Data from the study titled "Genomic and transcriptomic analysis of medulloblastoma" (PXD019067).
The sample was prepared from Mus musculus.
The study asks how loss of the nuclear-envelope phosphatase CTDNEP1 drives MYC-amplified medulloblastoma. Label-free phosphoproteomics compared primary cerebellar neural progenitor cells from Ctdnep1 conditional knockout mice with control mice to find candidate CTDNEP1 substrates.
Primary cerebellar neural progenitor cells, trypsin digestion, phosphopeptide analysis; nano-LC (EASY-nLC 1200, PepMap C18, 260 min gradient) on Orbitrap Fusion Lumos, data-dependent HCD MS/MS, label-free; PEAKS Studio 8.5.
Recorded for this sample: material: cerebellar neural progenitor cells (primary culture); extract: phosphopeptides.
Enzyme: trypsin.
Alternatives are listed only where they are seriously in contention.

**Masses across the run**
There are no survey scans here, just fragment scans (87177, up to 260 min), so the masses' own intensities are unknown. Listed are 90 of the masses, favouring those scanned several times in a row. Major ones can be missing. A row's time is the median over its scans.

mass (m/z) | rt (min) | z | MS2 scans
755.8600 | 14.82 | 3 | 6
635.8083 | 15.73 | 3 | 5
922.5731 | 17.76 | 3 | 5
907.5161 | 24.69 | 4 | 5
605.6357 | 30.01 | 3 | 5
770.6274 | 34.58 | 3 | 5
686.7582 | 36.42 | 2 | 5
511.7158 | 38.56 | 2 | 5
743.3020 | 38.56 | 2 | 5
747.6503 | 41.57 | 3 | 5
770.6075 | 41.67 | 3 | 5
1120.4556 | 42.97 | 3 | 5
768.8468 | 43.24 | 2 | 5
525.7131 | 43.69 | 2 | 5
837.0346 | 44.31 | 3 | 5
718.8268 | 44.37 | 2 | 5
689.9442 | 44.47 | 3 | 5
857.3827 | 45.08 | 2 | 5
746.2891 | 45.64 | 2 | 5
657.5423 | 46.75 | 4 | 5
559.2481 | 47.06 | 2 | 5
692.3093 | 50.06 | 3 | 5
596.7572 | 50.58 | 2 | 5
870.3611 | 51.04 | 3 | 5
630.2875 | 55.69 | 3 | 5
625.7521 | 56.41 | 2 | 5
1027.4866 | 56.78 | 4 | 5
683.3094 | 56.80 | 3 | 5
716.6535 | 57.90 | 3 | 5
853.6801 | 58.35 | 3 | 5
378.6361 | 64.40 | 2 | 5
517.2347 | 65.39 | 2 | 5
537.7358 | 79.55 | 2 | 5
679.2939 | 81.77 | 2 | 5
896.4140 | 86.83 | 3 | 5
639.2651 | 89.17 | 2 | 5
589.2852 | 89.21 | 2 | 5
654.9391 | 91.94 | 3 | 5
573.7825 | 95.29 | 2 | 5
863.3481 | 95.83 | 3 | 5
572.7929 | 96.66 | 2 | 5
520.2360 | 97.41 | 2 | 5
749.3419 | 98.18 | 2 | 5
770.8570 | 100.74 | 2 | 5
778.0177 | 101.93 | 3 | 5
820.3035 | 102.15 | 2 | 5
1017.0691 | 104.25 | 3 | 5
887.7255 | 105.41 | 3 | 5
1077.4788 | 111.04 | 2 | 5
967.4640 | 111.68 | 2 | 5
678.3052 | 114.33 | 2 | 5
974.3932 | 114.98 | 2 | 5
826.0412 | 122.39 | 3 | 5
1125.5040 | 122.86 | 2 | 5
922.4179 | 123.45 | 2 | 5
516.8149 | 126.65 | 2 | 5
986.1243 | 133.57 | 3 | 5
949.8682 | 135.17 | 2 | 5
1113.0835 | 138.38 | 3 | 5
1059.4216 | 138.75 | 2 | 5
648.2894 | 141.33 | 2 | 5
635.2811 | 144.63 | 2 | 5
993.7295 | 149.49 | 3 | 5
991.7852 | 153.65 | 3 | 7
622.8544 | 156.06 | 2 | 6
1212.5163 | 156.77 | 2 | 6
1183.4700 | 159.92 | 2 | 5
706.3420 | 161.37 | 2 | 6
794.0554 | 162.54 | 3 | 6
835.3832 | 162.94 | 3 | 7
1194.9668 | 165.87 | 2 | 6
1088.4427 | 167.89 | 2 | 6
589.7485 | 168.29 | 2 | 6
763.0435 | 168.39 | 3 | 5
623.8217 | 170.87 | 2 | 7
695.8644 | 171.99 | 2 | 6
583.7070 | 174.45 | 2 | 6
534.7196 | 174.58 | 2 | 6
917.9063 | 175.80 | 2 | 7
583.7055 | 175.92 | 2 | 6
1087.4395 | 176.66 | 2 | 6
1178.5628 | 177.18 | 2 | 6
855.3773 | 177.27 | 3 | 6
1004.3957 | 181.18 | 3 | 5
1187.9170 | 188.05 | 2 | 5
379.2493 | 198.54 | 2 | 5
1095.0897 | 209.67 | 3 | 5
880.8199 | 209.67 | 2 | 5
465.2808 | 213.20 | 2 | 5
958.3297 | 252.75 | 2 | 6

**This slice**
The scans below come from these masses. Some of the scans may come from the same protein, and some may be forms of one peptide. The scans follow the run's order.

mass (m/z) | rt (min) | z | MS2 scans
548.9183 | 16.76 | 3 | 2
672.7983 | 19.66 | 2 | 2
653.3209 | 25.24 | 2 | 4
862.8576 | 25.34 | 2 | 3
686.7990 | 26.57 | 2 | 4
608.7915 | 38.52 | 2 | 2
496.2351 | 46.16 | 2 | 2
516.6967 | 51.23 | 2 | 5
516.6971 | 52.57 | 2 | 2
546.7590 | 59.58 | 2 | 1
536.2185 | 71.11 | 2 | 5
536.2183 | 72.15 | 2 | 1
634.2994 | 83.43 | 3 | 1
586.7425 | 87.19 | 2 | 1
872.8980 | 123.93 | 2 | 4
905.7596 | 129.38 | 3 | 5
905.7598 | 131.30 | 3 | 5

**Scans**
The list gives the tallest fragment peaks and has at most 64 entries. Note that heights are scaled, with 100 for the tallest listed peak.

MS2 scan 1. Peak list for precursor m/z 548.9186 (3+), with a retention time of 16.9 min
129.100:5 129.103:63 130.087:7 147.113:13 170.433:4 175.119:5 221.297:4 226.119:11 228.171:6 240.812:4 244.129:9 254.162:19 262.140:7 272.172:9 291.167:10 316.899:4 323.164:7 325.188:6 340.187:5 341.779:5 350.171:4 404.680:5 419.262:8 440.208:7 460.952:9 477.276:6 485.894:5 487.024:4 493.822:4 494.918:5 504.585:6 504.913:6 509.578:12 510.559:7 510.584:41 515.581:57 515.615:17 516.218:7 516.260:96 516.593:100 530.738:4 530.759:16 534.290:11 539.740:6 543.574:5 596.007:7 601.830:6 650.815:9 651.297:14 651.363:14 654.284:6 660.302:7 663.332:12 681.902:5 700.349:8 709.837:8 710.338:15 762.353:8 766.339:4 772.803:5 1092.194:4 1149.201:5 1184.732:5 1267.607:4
Peptide call: KVELS(ph)ESEEDKGSK (confidence 0.95)
Assigned peaks: parent-H3PO4+++ isotope 516.593; parent-H3PO4+++ 516.260; y1-H2O+ 129.103; y1+ 147.113; y6+ 663.332; y5+ 534.290; y3+ 291.167; y4+ 419.262; y13-H3PO4++ 709.837; y6-H2O++ 323.164; y1-NH3+ 130.087; y8++ 440.208; y12-H3PO4++ 660.302; b2+ 228.171; b3-NH3+ 340.187; b6+ 766.339

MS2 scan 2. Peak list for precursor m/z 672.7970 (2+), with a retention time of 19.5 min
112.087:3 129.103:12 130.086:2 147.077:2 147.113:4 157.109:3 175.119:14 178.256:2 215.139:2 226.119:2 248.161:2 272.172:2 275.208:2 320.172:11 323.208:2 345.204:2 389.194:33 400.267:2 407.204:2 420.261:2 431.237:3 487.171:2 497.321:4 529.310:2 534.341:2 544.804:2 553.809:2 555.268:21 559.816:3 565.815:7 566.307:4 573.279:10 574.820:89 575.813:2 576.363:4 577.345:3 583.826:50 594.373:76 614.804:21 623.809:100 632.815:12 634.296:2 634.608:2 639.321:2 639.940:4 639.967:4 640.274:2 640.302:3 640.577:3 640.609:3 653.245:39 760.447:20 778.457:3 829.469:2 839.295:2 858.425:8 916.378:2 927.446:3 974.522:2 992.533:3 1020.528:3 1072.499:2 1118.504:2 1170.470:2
Peptide call: RYS(ph)PS(ph)PPPKR (confidence 0.99)
Assigned peaks: parent-H3PO4++ 623.809; y5+ 594.373; b5-H3PO4+ 653.245; b3-H3PO4+ 389.194; y7-H3PO4+ 760.447; y1+ 175.119; b2+ 320.172; y7+ 858.425; y4+ 497.321; y1-H2O+ 157.109; y5-NH3+ 577.345; R-NH3 immonium 112.087; y8-H3PO4+ 927.446; b9-H3PO4+ 1072.499; internal-PPK 323.208; b3+ 487.171; internal-PPPK 420.261; y3+ 400.267; b9+ 1170.470

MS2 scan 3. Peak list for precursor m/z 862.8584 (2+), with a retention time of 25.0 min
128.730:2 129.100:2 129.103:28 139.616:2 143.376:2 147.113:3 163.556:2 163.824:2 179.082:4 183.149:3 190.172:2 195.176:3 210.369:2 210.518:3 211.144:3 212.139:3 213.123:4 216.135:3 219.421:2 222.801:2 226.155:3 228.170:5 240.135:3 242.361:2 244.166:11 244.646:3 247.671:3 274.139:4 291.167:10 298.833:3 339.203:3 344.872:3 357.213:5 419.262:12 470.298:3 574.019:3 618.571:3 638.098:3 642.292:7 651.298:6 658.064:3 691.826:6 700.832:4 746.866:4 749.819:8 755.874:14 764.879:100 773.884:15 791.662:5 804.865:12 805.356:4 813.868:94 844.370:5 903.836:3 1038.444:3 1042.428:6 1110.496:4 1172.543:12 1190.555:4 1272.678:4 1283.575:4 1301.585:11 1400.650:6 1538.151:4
Relative to scan 1, the neutral mass is about 79.97 Da heavier. Recurring here: scan 1's b2+, y1+, y3+ and y4+.
Peptide call: KVELS(ph)ES(ph)EEDKGSK (confidence 0.99)
Assigned peaks: parent-H3PO4++ 813.868; y1-H2O+ 129.103; y4+ 419.262; y3+ 291.167; y13-H3PO4++ 749.819; b3+ 357.213; b2+ 228.170; y3-NH3+ 274.139; b3-H2O+ 339.203; y1+ 147.113; b4+ 470.298; b2-NH3+ 211.144; y2-H2O+ 216.135

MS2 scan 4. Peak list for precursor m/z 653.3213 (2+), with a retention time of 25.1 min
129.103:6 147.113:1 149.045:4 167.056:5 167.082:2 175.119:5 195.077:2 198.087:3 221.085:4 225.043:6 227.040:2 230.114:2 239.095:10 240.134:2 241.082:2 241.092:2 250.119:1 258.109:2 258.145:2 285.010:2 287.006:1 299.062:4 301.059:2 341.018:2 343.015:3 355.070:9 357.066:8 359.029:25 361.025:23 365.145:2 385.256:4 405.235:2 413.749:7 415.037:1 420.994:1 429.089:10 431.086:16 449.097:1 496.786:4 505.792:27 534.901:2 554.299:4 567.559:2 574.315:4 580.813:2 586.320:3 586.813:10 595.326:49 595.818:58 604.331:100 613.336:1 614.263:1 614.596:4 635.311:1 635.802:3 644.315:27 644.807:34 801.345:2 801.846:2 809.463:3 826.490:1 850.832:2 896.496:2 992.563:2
Peptide call: QS(ph)PSPSTRPIR (confidence 0.85)
Assigned peaks: parent-H3PO4++ 604.331; parent-NH3++ 644.807; y9++ 505.792; parent-H2O++ 644.315; y7++ 413.749; y1+ 175.119; y9-H2O++ 496.786; y3+ 385.256; b2-H3PO4+ 198.087; y7-NH3+ 809.463; y9-H2O+ 992.563; y7-NH3++ 405.235; y8-NH3+ 896.496; y7+ 826.490

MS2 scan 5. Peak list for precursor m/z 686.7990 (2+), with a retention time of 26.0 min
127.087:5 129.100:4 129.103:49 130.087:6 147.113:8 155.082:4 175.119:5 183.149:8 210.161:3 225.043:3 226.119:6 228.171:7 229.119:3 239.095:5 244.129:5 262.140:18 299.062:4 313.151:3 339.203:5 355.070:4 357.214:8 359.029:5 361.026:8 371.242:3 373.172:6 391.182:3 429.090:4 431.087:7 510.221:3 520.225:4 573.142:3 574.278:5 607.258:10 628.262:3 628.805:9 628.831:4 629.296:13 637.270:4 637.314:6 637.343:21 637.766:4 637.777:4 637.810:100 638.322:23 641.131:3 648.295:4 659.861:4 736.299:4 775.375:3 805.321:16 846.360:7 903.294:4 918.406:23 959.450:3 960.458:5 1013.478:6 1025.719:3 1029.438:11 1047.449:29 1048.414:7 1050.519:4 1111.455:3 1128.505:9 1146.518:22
Compared with scan 1, this peptide measures about 272.15 Da lighter. The peaks in common include that scan's b2+ and y1+. Shifted by that mass: that scan's y5+ to 262.140 (y2+ here), y6+ to 391.182 (y3+ here).
Peptide call: KVELS(ph)ESEEDK (confidence 0.98)
Assigned peaks: parent-H3PO4++ 637.810; y1-H2O+ 129.103; y9-H3PO4+ 1047.449; y8-H3PO4+ 918.406; y10-H3PO4+ 1146.518; y2+ 262.140; y7-H3PO4+ 805.321; y5+ 607.258; b10-H3PO4+ 1128.505; b3+ 357.214; y1+ 147.113; b2+ 228.171; y3-H2O+ 373.172; b9-H3PO4+ 1013.478; y1-NH3+ 130.087; b3-H2O+ 339.203; y2-H2O+ 244.129; y6+ 736.299; y7+ 903.294; y4+ 520.225; b9+ 1111.455; internal-VE 229.119; y3+ 391.182; b2-H2O+ 210.161

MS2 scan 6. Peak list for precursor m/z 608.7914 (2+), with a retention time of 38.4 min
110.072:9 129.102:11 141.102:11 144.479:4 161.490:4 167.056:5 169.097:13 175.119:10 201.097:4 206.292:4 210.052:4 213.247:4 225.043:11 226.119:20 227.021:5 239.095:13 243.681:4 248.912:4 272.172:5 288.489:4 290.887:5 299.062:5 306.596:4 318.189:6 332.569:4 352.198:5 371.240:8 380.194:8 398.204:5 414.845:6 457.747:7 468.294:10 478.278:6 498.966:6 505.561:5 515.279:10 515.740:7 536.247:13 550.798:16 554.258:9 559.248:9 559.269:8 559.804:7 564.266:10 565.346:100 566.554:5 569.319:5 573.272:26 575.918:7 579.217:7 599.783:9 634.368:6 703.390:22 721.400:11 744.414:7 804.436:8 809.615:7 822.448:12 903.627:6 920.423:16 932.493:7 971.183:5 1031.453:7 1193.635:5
Peptide call: APQTSS(ph)PPPVR (confidence 0.95)
Assigned peaks: y5+ 565.346; y10++ 573.272; internal-PQ 226.119; y8+ 920.423; b2+ 169.097; y8-H3PO4+ 822.448; a2+ 141.102; y7-H3PO4+ 721.400; y1+ 175.119; y10-H2O++ 564.266; y4+ 468.294; b6-H3PO4+ 554.258; parent-H2O++ 599.783; b4-H2O+ 380.194; y3+ 371.240; parent-H3PO4++ 559.804; y9-H2O++ 515.740; y9-NH3+ 1031.453; y6-H3PO4+ 634.368; b4+ 398.204

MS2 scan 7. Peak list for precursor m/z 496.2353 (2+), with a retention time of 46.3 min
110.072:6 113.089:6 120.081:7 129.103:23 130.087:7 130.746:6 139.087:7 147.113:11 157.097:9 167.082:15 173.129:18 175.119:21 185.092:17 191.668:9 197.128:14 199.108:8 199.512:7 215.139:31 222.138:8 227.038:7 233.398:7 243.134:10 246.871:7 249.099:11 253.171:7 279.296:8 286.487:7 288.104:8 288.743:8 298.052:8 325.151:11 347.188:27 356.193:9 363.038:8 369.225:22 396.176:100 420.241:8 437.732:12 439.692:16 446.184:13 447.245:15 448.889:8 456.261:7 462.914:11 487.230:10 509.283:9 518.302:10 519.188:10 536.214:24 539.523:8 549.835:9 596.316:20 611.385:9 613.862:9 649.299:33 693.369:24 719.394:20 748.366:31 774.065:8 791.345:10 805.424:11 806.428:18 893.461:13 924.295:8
Peptide call: LSPSAS(ph)PPR (confidence 0.75); else LSPS(ph)ASPPR (confidence 0.25)
Assigned peaks (best match): y7++ 396.176; y7-H3PO4++ 347.188; y7-H3PO4+ 693.369; y3+ 369.225; y1+ 175.119; y6-H3PO4+ 596.316; a2+ 173.129; y8++ 439.692; parent-H3PO4++ 447.245; y7+ 791.345; parent-H2O++ 487.230; y5-H3PO4+ 509.283

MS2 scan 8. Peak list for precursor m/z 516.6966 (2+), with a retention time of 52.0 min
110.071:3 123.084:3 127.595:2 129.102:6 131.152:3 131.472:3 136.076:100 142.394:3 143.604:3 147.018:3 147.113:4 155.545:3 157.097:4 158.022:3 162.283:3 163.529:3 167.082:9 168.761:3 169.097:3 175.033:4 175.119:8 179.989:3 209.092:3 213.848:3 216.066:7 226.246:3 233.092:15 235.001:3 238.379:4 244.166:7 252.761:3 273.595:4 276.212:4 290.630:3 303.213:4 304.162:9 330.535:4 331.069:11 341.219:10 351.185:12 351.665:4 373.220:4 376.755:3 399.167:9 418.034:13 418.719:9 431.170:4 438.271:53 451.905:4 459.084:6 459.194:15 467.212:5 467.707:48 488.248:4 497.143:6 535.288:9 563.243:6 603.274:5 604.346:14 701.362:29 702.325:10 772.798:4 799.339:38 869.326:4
Peptide call: YS(ph)PS(ph)PPPK (confidence 0.99)
Assigned peaks: Y immonium 136.076; y4+ 438.271; parent-H3PO4++ 467.707; b2-H3PO4+ 233.092; y6-H3PO4+ 604.346; b2+ 331.069; y6+ 702.325; y3+ 341.219; y2+ 244.166; y1-H2O+ 129.102; b4-H3PO4+ 497.143; y7+ 869.326; y6++ 351.665; y1+ 147.113

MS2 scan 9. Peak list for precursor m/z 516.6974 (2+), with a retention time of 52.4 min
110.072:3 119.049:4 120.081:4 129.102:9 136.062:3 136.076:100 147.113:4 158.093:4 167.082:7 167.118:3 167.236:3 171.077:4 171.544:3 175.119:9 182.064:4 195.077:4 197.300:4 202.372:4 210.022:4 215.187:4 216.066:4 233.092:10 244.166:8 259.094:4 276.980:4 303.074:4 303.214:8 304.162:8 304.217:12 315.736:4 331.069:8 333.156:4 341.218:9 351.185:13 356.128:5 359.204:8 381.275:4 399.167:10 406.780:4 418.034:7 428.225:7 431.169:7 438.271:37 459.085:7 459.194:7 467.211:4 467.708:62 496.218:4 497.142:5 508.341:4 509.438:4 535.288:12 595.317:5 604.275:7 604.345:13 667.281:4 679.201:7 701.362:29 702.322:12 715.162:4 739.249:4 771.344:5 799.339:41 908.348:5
The same precursor as scan 8 and at about the same time. The peaks in common include that scan's b2+, y1+, y2+, y3+, y4+ and y6+.
Peptide call: YS(ph)PS(ph)PPPK (confidence 0.98)
Assigned peaks: Y immonium 136.076; parent-H3PO4++ 467.708; y4+ 438.271; y6-H3PO4+ 604.345; y6+ 702.322; b2-H3PO4+ 233.092; y3+ 341.218; y1-H2O+ 129.102; y2+ 244.166; b2+ 331.069; b4-H3PO4+ 497.142; y7-H3PO4+ 771.344; y1+ 147.113; a2+ 303.074

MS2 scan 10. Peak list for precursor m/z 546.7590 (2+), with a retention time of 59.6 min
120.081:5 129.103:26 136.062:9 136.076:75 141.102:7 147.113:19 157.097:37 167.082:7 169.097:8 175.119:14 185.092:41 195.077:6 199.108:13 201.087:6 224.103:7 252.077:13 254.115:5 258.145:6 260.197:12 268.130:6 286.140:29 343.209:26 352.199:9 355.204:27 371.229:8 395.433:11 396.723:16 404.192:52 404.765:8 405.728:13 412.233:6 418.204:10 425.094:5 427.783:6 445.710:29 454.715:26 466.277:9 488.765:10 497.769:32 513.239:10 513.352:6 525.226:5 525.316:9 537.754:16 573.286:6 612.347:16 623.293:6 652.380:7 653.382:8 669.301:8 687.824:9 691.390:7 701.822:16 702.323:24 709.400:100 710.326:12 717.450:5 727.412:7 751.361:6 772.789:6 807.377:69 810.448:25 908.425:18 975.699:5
Peptide call: SPTPSLS(ph)PAR (confidence 0.99)
Assigned peaks: y7-H3PO4+ 709.400; y7+ 807.377; y7++ 404.192; b2+ 185.092; a2+ 157.097; parent-H3PO4++ 497.769; b3+ 286.140; y8-H2O++ 445.710; y7-H3PO4++ 355.204; y8++ 454.715; y3+ 343.209; y8-H3PO4+ 810.448; y8+ 908.425; parent-H2O++ 537.754; y6-H3PO4+ 612.347; y1+ 175.119; y8-H3PO4++ 405.728; internal-PT 199.108; y6+ 710.326; y5-H3PO4+ 525.316; internal-PA 169.097; b2-H2O+ 167.082; internal-PA-CO 141.102; y5+ 623.293; y4-H3PO4+ 412.233; b3-H2O+ 268.130; a3+ 258.145

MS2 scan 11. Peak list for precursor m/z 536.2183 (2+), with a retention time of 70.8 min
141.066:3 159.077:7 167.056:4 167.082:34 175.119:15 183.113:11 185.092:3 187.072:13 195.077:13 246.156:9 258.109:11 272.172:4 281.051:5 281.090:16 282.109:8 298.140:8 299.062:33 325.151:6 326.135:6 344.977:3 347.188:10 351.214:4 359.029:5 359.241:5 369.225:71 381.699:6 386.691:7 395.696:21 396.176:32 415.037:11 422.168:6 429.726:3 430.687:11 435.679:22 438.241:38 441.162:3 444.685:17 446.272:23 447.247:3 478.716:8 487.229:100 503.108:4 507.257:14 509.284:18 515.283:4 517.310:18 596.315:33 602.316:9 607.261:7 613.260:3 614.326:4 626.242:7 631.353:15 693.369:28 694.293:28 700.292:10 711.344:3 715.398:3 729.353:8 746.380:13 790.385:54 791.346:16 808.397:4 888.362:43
Peptide call: LS(ph)PSAS(ph)PPR (confidence 0.99)
Assigned peaks: parent-H3PO4++ 487.229; y3+ 369.225; internal-PS-H2O 167.082; y6-H3PO4+ 596.315; y7++ 396.176; y7-H3PO4+ 693.369; y6+ 694.293; y5-H3PO4+ 509.284; b2+ 281.090; y7+ 791.346; y1+ 175.119; b2-H3PO4+ 183.113; y8-H3PO4++ 430.687; y7-H3PO4++ 347.188; y5+ 607.261; internal-SA 159.077; y3-H2O+ 351.214; y2+ 272.172; internal-SA-H2O 141.066; internal-PS 185.092

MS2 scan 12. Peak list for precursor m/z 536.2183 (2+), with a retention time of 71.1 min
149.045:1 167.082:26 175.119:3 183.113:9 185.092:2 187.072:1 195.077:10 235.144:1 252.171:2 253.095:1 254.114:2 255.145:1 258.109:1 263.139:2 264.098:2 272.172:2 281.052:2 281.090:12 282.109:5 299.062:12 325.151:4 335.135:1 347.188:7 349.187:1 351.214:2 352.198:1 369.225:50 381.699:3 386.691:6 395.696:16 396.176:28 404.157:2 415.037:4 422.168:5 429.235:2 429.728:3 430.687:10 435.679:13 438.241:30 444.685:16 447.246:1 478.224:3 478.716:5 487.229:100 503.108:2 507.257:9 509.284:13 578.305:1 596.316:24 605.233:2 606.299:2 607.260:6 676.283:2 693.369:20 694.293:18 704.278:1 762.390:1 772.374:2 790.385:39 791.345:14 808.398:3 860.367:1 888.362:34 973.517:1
Same precursor as scan 11 and at about the same time. Recurring here: scan 11's b2+, y1+, y2+, y3+, y5+, y6+, y7+ and y7++.
Peptide call: LS(ph)PSAS(ph)PPR (confidence 0.99)
Assigned peaks: parent-H3PO4++ 487.229; y3+ 369.225; y7++ 396.176; internal-PS-H2O 167.082; y6-H3PO4+ 596.316; y7-H3PO4+ 693.369; y6+ 694.293; y7+ 791.345; y5-H3PO4+ 509.284; b2+ 281.090; y8-H3PO4++ 430.687; b2-H3PO4+ 183.113; y7-H3PO4++ 347.188; y5+ 607.260; y1+ 175.119; b6-H3PO4+ 605.233; y2+ 272.172; y3-H2O+ 351.214; internal-PS 185.092; y6-H2O+ 676.283; y8-H3PO4+ 860.367; y3-NH3+ 352.198; a2+ 253.095; y2-NH3+ 255.145

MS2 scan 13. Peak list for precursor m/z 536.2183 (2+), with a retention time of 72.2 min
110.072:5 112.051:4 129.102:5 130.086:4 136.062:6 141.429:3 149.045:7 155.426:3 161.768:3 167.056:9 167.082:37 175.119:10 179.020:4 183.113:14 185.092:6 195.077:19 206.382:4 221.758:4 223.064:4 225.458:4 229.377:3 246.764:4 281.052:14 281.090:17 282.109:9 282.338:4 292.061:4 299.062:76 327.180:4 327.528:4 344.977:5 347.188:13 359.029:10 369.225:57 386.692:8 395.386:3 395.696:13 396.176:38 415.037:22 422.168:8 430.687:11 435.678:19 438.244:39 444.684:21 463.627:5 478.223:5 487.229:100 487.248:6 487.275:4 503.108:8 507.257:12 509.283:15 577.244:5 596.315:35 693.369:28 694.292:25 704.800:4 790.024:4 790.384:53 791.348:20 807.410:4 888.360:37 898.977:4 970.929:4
The same precursor as scan 11. The peaks in common include that scan's b2+, y1+, y3+, y6+, y7+ and y7++.
Peptide call: LS(ph)PSAS(ph)PPR (confidence 0.99)
Assigned peaks: parent-H3PO4++ 487.229; y3+ 369.225; y4-H3PO4+ 438.244; y7++ 396.176; internal-PS-H2O 167.082; y6-H3PO4+ 596.315; y7-H3PO4+ 693.369; y6+ 694.292; y7+ 791.348; b2+ 281.090; y5-H3PO4+ 509.283; b2-H3PO4+ 183.113; y7-H3PO4++ 347.188; y8-H3PO4++ 430.687; y1+ 175.119; internal-PS 185.092

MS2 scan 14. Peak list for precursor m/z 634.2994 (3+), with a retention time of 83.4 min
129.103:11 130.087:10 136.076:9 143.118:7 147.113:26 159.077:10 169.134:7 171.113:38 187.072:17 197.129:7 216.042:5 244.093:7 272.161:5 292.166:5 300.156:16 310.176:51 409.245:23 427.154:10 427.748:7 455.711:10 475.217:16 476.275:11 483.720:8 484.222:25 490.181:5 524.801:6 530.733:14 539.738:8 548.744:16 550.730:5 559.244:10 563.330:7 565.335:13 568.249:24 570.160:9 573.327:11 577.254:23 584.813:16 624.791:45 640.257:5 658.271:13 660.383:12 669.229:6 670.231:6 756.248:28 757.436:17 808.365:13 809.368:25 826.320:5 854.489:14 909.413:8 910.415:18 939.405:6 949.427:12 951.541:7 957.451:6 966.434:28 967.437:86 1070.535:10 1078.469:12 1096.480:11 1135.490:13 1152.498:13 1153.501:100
Peptide call: RS(ph)PS(ph)PAPPPPPPPPPPR (confidence 0.99)
Assigned peaks: b6+ 756.248; y7+ 757.436; b9-H3PO4++ 475.217; y8+ 854.489; b6-H3PO4+ 658.271; y6+ 660.383; b9-H3PO4+ 949.427; y11++ 573.327; y9++ 476.275; b7++ 427.154; y9+ 951.541; y8++ 427.748; y5+ 563.330; y10++ 524.801; b4-H3PO4+ 490.181

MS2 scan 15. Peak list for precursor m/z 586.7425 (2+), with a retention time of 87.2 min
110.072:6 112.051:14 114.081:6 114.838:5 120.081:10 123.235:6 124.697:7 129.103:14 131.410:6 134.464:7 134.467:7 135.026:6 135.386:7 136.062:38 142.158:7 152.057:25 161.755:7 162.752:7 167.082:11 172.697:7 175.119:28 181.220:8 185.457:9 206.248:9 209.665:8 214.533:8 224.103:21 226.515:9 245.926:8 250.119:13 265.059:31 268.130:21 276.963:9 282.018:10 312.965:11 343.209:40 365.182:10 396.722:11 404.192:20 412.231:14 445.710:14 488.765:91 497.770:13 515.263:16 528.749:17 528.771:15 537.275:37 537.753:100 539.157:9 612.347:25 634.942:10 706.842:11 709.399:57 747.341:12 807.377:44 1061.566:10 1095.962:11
Compared with scan 10, the neutral mass is about 79.97 Da heavier. Shared peaks include scan 10's y1+, y3+, y7+ and y7++. Shifted by that mass: that scan's b2+ to 265.059.
Peptide call: S(ph)PTPSLS(ph)PAR (confidence 0.85); else SPT(ph)PSLS(ph)PAR (confidence 0.10)
Assigned peaks (best match): parent-H3PO4++ 537.753; y7-H3PO4+ 709.399; y7+ 807.377; y3+ 343.209; b2+ 265.059; y1+ 175.119; y6-H3PO4+ 612.347; b3-H3PO4+ 268.130; y7++ 404.192; y8-H2O++ 445.710; y4-H3PO4+ 412.231; b2-H3PO4+ 167.082; b4-H3PO4+ 365.182

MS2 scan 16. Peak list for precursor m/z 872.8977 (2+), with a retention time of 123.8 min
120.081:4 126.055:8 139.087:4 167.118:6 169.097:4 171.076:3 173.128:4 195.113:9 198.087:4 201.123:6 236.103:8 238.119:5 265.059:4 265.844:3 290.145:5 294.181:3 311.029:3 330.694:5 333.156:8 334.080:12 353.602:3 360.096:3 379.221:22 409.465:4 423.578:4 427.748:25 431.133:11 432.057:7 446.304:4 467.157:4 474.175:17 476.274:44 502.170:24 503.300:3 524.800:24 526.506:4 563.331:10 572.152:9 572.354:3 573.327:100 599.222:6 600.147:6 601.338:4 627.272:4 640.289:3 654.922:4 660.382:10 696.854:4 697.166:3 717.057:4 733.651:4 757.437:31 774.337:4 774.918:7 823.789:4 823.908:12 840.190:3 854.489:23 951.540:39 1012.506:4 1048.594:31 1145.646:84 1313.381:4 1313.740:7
Against scan 14, the neutral mass is about 156.10 Da lighter. The peaks in common include that scan's y6+, y7+, y8+, y8++, y9+, y9++, y10++ and y11++. Shifted by that mass: scan 14's b6+ to 600.147 (b5+ here).
Peptide call: S(ph)PS(ph)PAPPPPPPPPPPR (confidence 0.99)
Assigned peaks: y11++ 573.327; y11+ 1145.646; y9++ 476.274; y9+ 951.540; y7+ 757.437; y10+ 1048.594; y8++ 427.748; b5-H3PO4+ 502.170; y10++ 524.800; y8+ 854.489; parent-H3PO4++ 823.908; b3-H3PO4+ 334.080; b4-H3PO4+ 431.133; y5+ 563.331; y6+ 660.382; internal-PP 195.113; a5+ 572.152; y13+ 1313.740; b3+ 432.057; b5+ 600.147; internal-PP-CO 167.118; b6-H3PO4+ 599.222; internal-PA 169.097; b2+ 265.059

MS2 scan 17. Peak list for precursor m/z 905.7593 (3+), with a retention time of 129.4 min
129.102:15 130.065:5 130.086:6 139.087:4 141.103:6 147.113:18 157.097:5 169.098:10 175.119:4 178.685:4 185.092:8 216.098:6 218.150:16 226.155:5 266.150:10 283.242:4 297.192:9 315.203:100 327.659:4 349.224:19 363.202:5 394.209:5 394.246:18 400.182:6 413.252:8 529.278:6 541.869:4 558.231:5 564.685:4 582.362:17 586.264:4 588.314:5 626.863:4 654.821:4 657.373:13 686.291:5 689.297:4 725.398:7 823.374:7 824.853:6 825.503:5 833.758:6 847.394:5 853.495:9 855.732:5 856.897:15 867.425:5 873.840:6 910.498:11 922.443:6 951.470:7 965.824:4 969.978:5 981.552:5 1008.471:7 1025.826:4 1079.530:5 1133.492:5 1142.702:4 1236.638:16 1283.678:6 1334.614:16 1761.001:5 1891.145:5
Peptide call: KPPAPPS(ph)PVQSQSPSTNWS(ph)PAVPAK (confidence 0.60); else KPPAPPS(ph)PVQSQSPS(ph)TNWSPAVPAK (confidence 0.15); else KPPAPPS(ph)PVQSQSPST(ph)NWSPAVPAK (confidence 0.10)
Assigned peaks (best match): y3+ 315.203; b4+ 394.246; y1+ 147.113; y6+ 582.362; y2+ 218.150; y12-H3PO4+ 1236.638; y12+ 1334.614; y1-H2O+ 129.102; b7-H3PO4+ 657.373; internal-PA 169.098; internal-PPA 266.150; y3-H2O+ 297.192; b9-H3PO4+ 853.495; internal-SP 185.092; b9+ 951.470; b13-H3PO4+ 1283.678; y1-NH3+ 130.086; internal-PA-CO 141.103; internal-QS 216.098; internal-SQSP 400.182; internal-PPS(ph)PVQ 686.291; b10+ 1079.530; internal-PPAP 363.202; b2+ 226.155; internal-PPS(ph)PV 558.231; b10-H3PO4+ 981.552; internal-SP-CO 157.097; internal-PSTNW 586.264

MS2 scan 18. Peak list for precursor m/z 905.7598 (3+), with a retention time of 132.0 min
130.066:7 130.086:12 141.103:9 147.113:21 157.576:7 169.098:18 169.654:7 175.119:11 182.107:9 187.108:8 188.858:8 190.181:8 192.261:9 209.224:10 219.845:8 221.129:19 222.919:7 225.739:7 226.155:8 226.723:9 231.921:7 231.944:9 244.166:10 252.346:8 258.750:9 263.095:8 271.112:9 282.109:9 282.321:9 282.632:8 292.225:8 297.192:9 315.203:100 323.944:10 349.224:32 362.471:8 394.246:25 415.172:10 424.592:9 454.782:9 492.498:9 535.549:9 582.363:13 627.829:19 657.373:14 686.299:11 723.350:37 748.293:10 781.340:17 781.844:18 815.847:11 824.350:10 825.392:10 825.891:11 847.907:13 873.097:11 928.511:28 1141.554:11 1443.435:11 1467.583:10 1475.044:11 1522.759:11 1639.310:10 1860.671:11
Peptide call: KPPAPPS(ph)PVQSQS(ph)PSTNWSPAVPAK (confidence 0.55); else KPPAPPS(ph)PVQS(ph)QSPSTNWSPAVPAK (confidence 0.15); else KPPAPPSPVQS(ph)QS(ph)PSTNWSPAVPAK (confidence 0.10)
Assigned peaks (best match): y3+ 315.203; b4+ 394.246; y1+ 147.113; y12++ 627.829; b7-H3PO4+ 657.373; y6+ 582.363; y1-NH3+ 130.086; parent-H3PO4+++ 873.097; y3-H2O+ 297.192; b2+ 226.155

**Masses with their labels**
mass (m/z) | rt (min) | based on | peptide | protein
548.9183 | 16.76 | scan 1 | KVELS(ph)ESEEDKGSK | Srrm1
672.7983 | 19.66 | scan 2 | RYS(ph)PS(ph)PPPKR | Srrm1
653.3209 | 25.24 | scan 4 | QS(ph)PSPSTRPIR | Srrm1
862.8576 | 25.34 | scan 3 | KVELS(ph)ES(ph)EEDKGSK | Srrm1
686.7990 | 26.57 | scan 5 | KVELS(ph)ESEEDK | Srrm1
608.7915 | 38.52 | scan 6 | APQTSS(ph)PPPVR | Srrm1
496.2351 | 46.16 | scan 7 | LSPSAS(ph)PPR (site uncertain) | Srrm1
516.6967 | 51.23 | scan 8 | YS(ph)PS(ph)PPPK | Srrm1
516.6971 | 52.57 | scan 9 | YS(ph)PS(ph)PPPK | Srrm1
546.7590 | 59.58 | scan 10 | SPTPSLS(ph)PAR | Srrm1
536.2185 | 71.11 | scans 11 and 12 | LS(ph)PSAS(ph)PPR | Srrm1
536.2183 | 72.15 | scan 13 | LS(ph)PSAS(ph)PPR | Srrm1
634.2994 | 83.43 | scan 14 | RS(ph)PS(ph)PAPPPPPPPPPPR | Srrm1
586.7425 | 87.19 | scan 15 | S(ph)PTPSLS(ph)PAR (site uncertain) | Srrm1
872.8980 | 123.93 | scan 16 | S(ph)PS(ph)PAPPPPPPPPPPR | Srrm1
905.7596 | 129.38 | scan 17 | KPPAPPS(ph)PVQSQSPSTNWS(ph)PAVPAK (site uncertain) | Srrm1
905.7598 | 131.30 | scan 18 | KPPAPPS(ph)PVQSQS(ph)PSTNWSPAVPAK (uncertain) | Srrm1, if the peptide is right

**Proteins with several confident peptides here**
- Scans 1, 2, 3, 4, 5, 6, 7, 8, 9, 10, 11, 12, 13, 14, 15, 16 and 17: 11 peptides of Serine/arginine repetitive matrix protein 1 (Srrm1, Q52KI8). These scans cover residues 386-394, 457-470, 571-587, 622-631, 709-719, 730-740, 804-828 and 832-841 of its 946 residues. Scan 18 may belong here too.